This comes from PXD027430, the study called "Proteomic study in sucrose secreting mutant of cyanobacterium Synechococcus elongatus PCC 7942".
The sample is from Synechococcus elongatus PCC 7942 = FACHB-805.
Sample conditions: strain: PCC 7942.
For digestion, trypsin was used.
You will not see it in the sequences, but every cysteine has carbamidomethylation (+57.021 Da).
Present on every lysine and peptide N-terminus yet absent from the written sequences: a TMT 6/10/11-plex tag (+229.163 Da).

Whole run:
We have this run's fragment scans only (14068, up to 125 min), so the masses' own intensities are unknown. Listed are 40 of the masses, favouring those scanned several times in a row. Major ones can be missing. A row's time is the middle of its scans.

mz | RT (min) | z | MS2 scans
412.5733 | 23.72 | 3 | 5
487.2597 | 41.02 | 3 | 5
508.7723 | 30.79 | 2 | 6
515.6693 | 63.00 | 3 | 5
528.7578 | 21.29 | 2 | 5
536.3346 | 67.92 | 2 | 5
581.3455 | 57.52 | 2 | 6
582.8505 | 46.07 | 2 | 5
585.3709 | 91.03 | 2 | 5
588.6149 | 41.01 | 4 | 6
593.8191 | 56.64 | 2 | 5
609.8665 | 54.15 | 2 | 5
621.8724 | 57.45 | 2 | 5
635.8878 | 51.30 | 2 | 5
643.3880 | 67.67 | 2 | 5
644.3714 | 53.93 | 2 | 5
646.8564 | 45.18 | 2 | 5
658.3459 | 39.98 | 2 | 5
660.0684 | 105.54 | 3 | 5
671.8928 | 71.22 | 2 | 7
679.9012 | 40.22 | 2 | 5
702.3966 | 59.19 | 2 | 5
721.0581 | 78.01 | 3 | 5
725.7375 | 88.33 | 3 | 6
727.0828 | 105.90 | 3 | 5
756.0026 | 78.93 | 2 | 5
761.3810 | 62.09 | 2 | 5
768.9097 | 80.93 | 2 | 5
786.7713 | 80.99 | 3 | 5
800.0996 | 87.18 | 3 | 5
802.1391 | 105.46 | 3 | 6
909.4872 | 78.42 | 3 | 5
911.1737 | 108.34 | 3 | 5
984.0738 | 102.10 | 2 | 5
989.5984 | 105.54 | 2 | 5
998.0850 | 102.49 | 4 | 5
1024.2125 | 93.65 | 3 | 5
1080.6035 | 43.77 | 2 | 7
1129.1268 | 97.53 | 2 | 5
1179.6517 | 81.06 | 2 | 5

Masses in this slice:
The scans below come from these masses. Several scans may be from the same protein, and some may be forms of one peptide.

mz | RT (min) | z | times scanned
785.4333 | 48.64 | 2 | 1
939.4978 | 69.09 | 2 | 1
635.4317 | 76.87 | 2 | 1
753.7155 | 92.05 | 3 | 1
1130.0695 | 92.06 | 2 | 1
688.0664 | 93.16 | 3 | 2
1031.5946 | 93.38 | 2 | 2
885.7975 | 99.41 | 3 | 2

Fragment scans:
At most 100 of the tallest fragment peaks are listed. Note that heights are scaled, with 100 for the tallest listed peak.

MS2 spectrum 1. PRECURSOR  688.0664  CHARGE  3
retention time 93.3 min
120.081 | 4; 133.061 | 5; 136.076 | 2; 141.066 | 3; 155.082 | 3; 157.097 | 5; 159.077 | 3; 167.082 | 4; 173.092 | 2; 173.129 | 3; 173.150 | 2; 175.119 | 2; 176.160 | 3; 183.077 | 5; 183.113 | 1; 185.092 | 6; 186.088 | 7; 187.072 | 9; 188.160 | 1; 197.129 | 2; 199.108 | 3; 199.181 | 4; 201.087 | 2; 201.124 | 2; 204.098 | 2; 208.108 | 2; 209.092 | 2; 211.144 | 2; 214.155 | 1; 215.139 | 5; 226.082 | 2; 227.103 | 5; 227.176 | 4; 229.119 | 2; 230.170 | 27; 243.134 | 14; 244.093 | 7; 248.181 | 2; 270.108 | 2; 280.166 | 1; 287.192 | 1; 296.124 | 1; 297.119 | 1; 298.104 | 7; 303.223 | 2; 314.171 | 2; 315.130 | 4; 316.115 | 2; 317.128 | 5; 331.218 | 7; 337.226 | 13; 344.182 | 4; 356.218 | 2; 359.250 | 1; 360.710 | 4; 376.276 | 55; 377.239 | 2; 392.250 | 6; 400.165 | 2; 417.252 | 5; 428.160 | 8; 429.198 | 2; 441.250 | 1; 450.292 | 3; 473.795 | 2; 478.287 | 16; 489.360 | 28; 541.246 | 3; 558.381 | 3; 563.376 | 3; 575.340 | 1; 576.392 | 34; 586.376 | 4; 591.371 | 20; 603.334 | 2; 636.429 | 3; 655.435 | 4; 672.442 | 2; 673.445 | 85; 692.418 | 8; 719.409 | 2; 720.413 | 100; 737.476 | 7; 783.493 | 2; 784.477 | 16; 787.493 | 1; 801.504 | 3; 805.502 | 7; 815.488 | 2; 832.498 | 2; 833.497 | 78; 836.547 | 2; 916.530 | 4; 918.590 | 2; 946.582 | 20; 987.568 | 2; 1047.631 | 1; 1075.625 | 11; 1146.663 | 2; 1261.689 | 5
Peak identities:
  376.276 y1
  489.360 y2
  576.392 y3
  673.445 y4
  337.226 y4^2
  801.504 y5
  916.530 y6
  987.568 y7
  331.218 b1
  478.287 b2
  591.371 b3
  720.413 b4
  833.497 b5
  946.582 b6
  1075.625 b7
  1146.663 b8
  1261.689 b9
  359.250 y1-17
  558.381 y3-18
  655.435 y4-18
  783.493 y5-18
  784.477 y5-17
  392.250 y5-18^2
  815.488 b5-18
  303.223 a1
  450.292 a2
  563.376 a3
  692.418 a4
  805.502 a5
  918.590 a6
  1047.631 a7
  157.097 internal PS-28
  159.077 internal AD-28
  167.082 internal PS-18
  173.092 internal EA-28
  173.129 internal SL-28
  183.077 internal EA-18
  183.113 internal SL-18
  185.092 internal PS
  187.072 internal AD
  199.181 internal LL-28
  201.087 internal EA
  201.124 internal SL
  215.139 internal LE-28
  227.176 internal LL
  243.134 internal LE
  244.093 internal DQ
  298.104 internal EAD-18
  314.171 internal LEA
  315.130 internal ADQ
  316.115 internal EAD
  356.218 internal LEL
  429.198 internal LEAD
  120.081 Imm-F
  230.170 intact tag
Best hit: TFLELLEADQPSLK
Certainty: 0.99
Protein: Uncharacterized protein (Synpcc7942_0293, Q31RJ4)

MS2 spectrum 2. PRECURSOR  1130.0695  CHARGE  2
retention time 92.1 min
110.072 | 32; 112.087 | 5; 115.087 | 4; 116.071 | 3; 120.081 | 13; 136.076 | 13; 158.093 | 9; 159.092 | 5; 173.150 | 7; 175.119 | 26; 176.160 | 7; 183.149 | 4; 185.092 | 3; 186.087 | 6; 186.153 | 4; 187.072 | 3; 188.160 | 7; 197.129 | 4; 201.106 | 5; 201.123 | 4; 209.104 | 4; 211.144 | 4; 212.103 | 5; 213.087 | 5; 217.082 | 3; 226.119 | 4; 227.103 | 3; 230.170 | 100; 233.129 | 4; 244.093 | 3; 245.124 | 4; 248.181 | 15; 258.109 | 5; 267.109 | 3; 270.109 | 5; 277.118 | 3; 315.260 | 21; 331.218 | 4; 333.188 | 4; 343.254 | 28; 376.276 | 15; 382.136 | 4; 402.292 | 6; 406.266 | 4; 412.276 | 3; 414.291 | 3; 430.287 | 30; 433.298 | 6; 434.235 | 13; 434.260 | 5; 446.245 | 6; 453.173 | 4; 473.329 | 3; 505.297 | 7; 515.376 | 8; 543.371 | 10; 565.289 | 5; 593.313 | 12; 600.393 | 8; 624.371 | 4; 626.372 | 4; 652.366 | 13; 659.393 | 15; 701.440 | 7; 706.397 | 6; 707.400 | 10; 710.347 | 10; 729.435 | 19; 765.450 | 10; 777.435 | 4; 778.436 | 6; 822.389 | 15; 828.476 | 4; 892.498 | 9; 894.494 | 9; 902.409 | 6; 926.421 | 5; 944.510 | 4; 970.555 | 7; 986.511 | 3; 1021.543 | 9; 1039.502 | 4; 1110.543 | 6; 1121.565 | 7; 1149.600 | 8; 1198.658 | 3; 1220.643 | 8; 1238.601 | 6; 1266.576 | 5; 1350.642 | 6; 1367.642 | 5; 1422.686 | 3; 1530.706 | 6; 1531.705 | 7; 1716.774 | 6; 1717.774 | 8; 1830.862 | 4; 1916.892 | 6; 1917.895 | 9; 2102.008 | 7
Peak identities:
  175.119 y1
  333.188 y3
  434.235 y4
  710.347 y6
  926.421 y8
  1039.502 y9
  1110.543 y10
  1238.601 y11
  1367.642 y12
  1530.706 y13
  1716.774 y15
  1916.892 y17
  343.254 b1
  430.287 b2
  543.371 b3
  600.393 b4
  729.435 b5
  892.498 b6
  1021.543 b7
  1149.600 b8
  1220.643 b9
  158.093 y1-17
  245.124 y2-17
  412.276 b2-18
  315.260 a1
  402.292 a2
  515.376 a3
  701.440 a5
  1121.565 prec-17^2
  112.087 Imm-R-17
  120.081 Imm-F
  136.076 Imm-Y
  230.170 intact tag
  1531.705 y13 isotope
  1717.774 y15 isotope
  1917.895 y17 isotope
Best hit: LSLGEYEQALSEFETASR
Certainty: 0.99
Protein: TPR repeat (Synpcc7942_1972, Q31LR7)

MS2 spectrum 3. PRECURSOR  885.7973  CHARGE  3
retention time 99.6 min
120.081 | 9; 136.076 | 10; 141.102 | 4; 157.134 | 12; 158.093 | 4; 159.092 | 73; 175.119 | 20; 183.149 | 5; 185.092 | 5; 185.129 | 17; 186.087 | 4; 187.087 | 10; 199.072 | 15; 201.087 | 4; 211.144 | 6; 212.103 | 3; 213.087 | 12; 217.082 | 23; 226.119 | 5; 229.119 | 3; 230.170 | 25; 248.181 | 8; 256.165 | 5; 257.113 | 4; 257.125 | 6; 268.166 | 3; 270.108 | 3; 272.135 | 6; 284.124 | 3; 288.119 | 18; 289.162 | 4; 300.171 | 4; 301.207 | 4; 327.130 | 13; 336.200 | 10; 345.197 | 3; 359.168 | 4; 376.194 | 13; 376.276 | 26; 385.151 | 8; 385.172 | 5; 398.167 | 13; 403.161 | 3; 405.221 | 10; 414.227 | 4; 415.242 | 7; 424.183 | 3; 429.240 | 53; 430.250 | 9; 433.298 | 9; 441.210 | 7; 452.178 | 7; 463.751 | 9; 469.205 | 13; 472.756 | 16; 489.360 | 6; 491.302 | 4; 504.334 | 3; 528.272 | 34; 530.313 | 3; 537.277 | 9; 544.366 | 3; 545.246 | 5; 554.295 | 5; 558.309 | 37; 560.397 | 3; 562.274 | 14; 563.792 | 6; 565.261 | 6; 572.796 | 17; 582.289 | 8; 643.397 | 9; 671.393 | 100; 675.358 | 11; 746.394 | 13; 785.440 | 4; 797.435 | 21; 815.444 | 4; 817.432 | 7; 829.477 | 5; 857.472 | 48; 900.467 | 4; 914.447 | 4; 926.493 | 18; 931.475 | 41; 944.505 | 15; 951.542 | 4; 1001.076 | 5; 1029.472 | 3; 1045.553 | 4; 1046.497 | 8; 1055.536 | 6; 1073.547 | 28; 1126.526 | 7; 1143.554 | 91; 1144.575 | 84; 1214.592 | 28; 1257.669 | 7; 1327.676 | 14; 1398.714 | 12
Peak identities:
  175.119 y1
  289.162 y2
  376.194 y3
  562.274 y4
  675.358 y5
  746.394 y6
  817.432 y7
  931.475 y8
  1046.497 y9
  1143.554 y10
  1214.592 y11
  1327.676 y12
  1398.714 y13
  301.207 b1
  430.250 b2
  558.309 b3
  671.393 b4
  857.472 b5
  944.505 b6
  1073.547 b7
  1144.575 b8
  1257.669 b9
  158.093 y1-17
  272.135 y2-17
  359.168 y3-17
  545.246 y4-17
  914.447 y8-17
  1029.472 y9-17
  1126.526 y10-17
  926.493 b6-18
  1055.536 b7-18
  530.313 a3
  643.397 a4
  829.477 a5
  1045.553 a7
  157.134 internal AI-28
  185.092 internal PD-28
  185.129 internal AI
  186.087 internal NA
  199.072 internal SE-18
  201.087 internal EA
  213.087 internal PD
  217.082 internal SE
  256.165 internal AIA
  257.125 internal NAA
  270.108 internal SEA-18
  284.124 internal APD
  288.119 internal SEA
  300.171 internal LW
  327.130 internal PDN
  385.151 internal WSE-18
  398.167 internal APDN
  403.161 internal WSE
  469.205 internal PDNAA
  582.289 internal PDNAAL
  159.092 Imm-W
  230.170 intact tag
Best hit: AEQLWSEAIALAPDNAALWSNR
Certainty: 0.99
Protein: TPR repeat (Synpcc7942_1972, Q31LR7)

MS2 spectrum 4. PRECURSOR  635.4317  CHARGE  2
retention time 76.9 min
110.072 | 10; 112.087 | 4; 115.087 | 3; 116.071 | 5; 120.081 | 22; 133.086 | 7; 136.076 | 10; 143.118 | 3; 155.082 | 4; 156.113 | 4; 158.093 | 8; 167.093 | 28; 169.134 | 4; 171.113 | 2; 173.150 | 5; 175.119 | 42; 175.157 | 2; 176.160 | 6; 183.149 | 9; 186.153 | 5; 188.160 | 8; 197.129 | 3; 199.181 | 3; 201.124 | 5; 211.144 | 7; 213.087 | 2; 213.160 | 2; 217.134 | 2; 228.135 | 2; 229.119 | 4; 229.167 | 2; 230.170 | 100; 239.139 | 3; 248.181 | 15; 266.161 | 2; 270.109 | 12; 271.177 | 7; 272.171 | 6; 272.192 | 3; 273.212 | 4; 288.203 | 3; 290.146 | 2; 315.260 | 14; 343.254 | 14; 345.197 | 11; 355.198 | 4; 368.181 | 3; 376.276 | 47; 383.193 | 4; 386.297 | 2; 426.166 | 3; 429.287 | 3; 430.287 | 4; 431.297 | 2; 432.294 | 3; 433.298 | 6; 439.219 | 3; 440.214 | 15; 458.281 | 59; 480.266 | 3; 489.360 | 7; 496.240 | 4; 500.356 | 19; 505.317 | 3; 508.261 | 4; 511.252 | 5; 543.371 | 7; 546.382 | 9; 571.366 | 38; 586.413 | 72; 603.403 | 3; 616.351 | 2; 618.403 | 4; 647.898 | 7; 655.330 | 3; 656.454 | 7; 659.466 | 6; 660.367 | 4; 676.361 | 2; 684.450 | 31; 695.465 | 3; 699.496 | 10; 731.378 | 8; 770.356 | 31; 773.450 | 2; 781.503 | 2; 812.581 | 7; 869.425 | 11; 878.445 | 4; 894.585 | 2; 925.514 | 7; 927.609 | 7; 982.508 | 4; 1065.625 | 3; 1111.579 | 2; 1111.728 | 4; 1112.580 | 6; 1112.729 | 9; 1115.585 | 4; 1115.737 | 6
Peak identities:
  376.276 y1
  489.360 y2
  586.413 y3
  699.496 y4
  812.581 y5
  927.609 y6
  343.254 b1
  458.281 b2
  571.366 b3
  684.450 b4
  781.503 b5
  894.585 b6
  315.260 a1
  430.287 a2
  543.371 a3
  656.454 a4
  230.170 intact tag
Best hit: IDLLPLK
Certainty: 0.99
Protein: Uncharacterized protein (Synpcc7942_0293, Q31RJ4)

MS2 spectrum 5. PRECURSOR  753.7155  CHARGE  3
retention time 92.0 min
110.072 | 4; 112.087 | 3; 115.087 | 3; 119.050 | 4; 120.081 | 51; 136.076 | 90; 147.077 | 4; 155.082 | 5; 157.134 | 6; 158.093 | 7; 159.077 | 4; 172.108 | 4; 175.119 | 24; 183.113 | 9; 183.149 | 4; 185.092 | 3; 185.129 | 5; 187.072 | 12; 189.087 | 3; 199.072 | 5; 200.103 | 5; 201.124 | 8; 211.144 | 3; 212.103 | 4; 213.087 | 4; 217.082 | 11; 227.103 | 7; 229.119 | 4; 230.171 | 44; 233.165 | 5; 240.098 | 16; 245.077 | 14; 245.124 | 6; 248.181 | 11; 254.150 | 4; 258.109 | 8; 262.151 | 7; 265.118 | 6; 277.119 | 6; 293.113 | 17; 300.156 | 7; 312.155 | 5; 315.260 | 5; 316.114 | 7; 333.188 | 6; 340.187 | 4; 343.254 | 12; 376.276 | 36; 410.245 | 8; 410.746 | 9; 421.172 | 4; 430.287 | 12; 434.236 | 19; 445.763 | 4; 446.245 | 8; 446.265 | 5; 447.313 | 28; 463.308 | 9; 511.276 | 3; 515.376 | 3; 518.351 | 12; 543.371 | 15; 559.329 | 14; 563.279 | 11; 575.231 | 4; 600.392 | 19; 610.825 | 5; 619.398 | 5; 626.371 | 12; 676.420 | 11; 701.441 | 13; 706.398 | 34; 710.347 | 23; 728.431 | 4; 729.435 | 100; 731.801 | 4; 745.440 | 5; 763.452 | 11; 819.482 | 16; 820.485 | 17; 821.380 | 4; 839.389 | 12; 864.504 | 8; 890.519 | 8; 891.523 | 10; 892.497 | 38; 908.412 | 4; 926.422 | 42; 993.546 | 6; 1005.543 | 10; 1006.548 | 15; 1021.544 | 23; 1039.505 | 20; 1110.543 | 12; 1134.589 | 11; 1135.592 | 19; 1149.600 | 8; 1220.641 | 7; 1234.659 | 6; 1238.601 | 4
The same neutral mass as scan 2, in a different charge state and at about the same time. Recurring here: scan 2's y1, y3, y4, y6, y8, y9, y10 and y11.
Peak identities:
  175.119 y1
  262.151 y2
  333.188 y3
  434.236 y4
  563.279 y5
  710.347 y6
  839.389 y7
  926.422 y8
  1039.505 y9
  1110.543 y10
  1238.601 y11
  343.254 b1
  430.287 b2
  543.371 b3
  600.392 b4
  729.435 b5
  892.497 b6
  1021.544 b7
  1149.600 b8
  1220.641 b9
  158.093 y1-17
  245.124 y2-17
  821.380 y7-18
  908.412 y8-18
  315.260 a1
  515.376 a3
  701.441 a5
  864.504 a6
  993.546 a7
  157.134 internal AL-28
  159.077 internal AS
  172.108 internal QA-28
  183.113 internal SL-18
  185.129 internal AL
  187.072 internal GE
  189.087 internal SE-28
  199.072 internal SE-18
  200.103 internal QA
  201.124 internal SL
  217.082 internal SE
  240.098 internal EQ-18
  258.109 internal EQ
  265.118 internal EY-28
  277.119 internal EF
  293.113 internal EY
  300.156 internal LGE
  421.172 internal YEQ
  112.087 Imm-R-17
  120.081 Imm-F
  136.076 Imm-Y
  230.171 intact tag
Best hit: LSLGEYEQALSEFETASR
Certainty: 0.99
Protein: TPR repeat (Synpcc7942_1972, Q31LR7)
Likely co-fragmented peptide: SELFIADEVFLSGTAAK, charge 3, m/z 752.76; its peaks: y1 376.276, b2 446.245, y2 447.313, y3 518.351, b3 559.329, y4 619.398, y5 676.420, b4 706.398, y6 763.452, b5 819.482, b6 890.519, b7 1005.543, b8 1134.589

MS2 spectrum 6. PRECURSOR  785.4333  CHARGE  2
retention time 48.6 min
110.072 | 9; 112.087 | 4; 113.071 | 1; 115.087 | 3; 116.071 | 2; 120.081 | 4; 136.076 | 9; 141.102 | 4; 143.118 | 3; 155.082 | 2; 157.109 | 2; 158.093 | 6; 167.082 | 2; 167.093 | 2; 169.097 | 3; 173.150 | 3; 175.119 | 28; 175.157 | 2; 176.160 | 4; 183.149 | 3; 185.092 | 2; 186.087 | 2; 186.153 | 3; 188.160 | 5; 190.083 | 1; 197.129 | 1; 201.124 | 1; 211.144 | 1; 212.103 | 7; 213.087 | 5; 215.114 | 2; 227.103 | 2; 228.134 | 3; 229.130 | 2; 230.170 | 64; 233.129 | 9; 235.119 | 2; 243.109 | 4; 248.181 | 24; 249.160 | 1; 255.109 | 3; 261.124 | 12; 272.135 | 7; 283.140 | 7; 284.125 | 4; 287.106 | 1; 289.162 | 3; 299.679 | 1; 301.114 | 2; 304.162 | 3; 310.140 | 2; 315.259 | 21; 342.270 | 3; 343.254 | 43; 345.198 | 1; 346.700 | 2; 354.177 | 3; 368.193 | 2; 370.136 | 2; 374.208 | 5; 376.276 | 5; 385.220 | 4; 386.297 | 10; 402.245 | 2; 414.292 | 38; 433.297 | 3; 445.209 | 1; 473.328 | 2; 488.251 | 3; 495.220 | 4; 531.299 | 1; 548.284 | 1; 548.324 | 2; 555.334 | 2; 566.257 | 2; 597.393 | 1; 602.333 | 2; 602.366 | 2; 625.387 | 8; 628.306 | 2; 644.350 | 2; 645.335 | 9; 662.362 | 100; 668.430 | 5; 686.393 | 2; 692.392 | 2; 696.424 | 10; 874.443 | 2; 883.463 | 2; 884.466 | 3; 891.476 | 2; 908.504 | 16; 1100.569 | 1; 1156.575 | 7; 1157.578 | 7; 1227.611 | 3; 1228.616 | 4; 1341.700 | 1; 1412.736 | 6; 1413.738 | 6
Peak identities:
  175.119 y1
  289.162 y2
  402.245 y3
  662.362 y5
  874.443 y7
  1156.575 y10
  1227.611 y11
  343.254 b1
  414.292 b2
  625.387 b4
  696.424 b5
  908.504 b7
  157.109 y1-18
  158.093 y1-17
  272.135 y2-17
  385.220 y3-17
  548.284 y4-17
  645.335 y5-17
  891.476 b7-17
  315.259 a1
  386.297 a2
  597.393 a4
  668.430 a5
  141.102 internal AP-28
  169.097 internal AP
  185.092 internal PD-28
  186.087 internal NA
  212.103 internal PN
  213.087 internal PD
  228.134 internal LN
  233.129 internal PY-28
  261.124 internal PY
  283.140 internal APN
  284.125 internal APD
  310.140 internal PDP
  354.177 internal APNA
  374.208 internal PYL
  488.251 internal PYLN
  495.220 internal PNAPD
  112.087 Imm-R-17
  136.076 Imm-Y
  230.170 intact tag
  1157.578 y10 isotope
  1228.616 y11 isotope
Best hit: LAPNAPDPYLNR
Certainty: 0.99
Protein: TPR repeat (Synpcc7942_1972, Q31LR7)

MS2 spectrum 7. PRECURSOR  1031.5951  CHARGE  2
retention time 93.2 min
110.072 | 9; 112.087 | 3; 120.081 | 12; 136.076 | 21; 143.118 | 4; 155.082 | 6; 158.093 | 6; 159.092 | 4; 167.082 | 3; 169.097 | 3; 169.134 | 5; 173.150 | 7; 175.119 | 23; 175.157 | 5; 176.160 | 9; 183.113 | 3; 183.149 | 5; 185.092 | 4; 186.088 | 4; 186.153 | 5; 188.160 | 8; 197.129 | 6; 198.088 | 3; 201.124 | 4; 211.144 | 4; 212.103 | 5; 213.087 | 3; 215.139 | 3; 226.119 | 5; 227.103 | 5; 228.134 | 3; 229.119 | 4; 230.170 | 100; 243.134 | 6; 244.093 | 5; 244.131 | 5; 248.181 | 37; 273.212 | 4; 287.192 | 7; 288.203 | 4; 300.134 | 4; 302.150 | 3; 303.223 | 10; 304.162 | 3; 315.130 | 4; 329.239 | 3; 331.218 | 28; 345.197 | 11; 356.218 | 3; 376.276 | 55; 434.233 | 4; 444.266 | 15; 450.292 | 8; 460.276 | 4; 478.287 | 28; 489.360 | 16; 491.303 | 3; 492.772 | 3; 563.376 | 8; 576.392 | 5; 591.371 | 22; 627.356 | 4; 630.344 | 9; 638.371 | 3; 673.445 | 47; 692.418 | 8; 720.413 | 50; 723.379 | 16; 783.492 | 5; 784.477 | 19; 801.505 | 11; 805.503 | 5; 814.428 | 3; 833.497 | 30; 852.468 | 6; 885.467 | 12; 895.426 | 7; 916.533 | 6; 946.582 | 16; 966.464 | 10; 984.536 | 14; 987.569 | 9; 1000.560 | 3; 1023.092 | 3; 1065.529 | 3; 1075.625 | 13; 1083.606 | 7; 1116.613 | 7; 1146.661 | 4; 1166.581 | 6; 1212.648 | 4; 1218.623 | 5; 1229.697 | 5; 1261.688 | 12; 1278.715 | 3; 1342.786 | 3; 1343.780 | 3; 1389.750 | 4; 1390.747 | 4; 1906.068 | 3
Same neutral mass as scan 1, in a different charge state and at about the same time. Shared peaks include that scan's b9, y1, y2, y3, y4, y5, y6 and y7.
Peak identities:
  376.276 y1
  489.360 y2
  576.392 y3
  673.445 y4
  801.505 y5
  916.533 y6
  987.569 y7
  1116.613 y8
  1229.697 y9
  1342.786 y10
  331.218 b1
  478.287 b2
  591.371 b3
  720.413 b4
  833.497 b5
  946.582 b6
  1075.625 b7
  1146.661 b8
  1261.688 b9
  1389.750 b10
  783.492 y5-18
  784.477 y5-17
  460.276 b2-18
  303.223 a1
  450.292 a2
  563.376 a3
  692.418 a4
  805.503 a5
  1023.092 prec-17^2
  167.082 internal PS-18
  183.113 internal SL-18
  185.092 internal PS
  201.124 internal SL
  215.139 internal LE-28
  226.119 internal QP
  243.134 internal LE
  244.093 internal DQ
  315.130 internal ADQ
  356.218 internal LEL
  120.081 Imm-F
  230.170 intact tag
  1343.780 y10 isotope
  1390.747 b10 isotope
Best hit: TFLELLEADQPSLK
Certainty: 0.99
Protein: Uncharacterized protein (Synpcc7942_0293, Q31RJ4)

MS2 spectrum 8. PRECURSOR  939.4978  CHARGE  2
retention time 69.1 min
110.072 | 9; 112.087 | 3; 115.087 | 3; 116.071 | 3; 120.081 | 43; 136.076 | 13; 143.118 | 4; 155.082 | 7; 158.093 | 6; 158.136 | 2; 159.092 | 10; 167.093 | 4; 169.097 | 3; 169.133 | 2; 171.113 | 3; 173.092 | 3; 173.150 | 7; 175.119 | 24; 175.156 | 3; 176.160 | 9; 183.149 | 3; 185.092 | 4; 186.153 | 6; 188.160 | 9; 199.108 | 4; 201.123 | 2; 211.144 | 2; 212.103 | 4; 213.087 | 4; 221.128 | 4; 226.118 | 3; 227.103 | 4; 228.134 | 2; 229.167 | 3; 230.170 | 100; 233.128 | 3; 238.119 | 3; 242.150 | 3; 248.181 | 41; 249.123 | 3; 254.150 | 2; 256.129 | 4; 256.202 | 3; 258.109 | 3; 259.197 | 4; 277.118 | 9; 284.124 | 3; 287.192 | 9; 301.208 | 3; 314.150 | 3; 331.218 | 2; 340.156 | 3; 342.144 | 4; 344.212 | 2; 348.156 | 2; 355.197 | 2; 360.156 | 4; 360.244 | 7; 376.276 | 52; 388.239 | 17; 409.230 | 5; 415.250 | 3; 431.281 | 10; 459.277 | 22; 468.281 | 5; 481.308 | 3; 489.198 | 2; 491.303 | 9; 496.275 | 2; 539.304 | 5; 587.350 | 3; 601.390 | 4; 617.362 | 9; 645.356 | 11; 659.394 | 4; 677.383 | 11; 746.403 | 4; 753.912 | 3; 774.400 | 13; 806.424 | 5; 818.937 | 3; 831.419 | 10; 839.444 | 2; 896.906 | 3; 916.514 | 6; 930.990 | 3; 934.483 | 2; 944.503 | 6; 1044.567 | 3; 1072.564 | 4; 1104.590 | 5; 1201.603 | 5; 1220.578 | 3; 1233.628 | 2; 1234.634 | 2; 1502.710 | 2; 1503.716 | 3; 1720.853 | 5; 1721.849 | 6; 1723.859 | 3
Peak identities:
  376.276 y1
  491.303 y2
  677.383 y3
  806.424 y4
  934.483 y5
  1104.590 y7
  1233.628 y8
  287.192 b1
  388.239 b2
  459.277 b3
  645.356 b4
  774.400 b5
  831.419 b6
  944.503 b7
  1072.564 b8
  1201.603 b9
  1502.710 b11
  259.197 a1
  360.244 a2
  431.281 a3
  617.362 a4
  746.403 a5
  916.514 a7
  1044.567 a8
  159.092 Imm-W
  230.170 intact tag
  1234.634 y8 isotope
  1503.716 b11 isotope
Best hit: GTAWEGLQEWDK
Certainty: 0.99
Protein: TPR repeat (Synpcc7942_1972, Q31LR7)

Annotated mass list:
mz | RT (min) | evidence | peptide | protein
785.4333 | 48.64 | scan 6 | LAPNAPDPYLNR | TPR repeat (Q31LR7)
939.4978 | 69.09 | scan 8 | GTAWEGLQEWDK | TPR repeat (Q31LR7)
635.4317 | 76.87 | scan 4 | IDLLPLK | Uncharacterized protein (Q31RJ4)
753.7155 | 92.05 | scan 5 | LSLGEYEQALSEFETASR | TPR repeat (Q31LR7)
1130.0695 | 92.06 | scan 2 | LSLGEYEQALSEFETASR | TPR repeat (Q31LR7)
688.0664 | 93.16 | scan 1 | TFLELLEADQPSLK | Uncharacterized protein (Q31RJ4)
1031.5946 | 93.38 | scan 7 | TFLELLEADQPSLK | Uncharacterized protein (Q31RJ4)
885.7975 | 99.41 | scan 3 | AEQLWSEAIALAPDNAALWSNR | TPR repeat (Q31LR7)

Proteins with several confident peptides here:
- Scans 1, 4 and 7: 2 peptides of Uncharacterized protein (Synpcc7942_0293, Q31RJ4). These scans cover residues 15-21 and 91-104 of its 112 residues.
- Scans 2, 3, 5, 6 and 8: 4 peptides of TPR repeat (Synpcc7942_1972, Q31LR7). These scans cover residues 44-65, 88-111 and 138-155 of its 255 residues.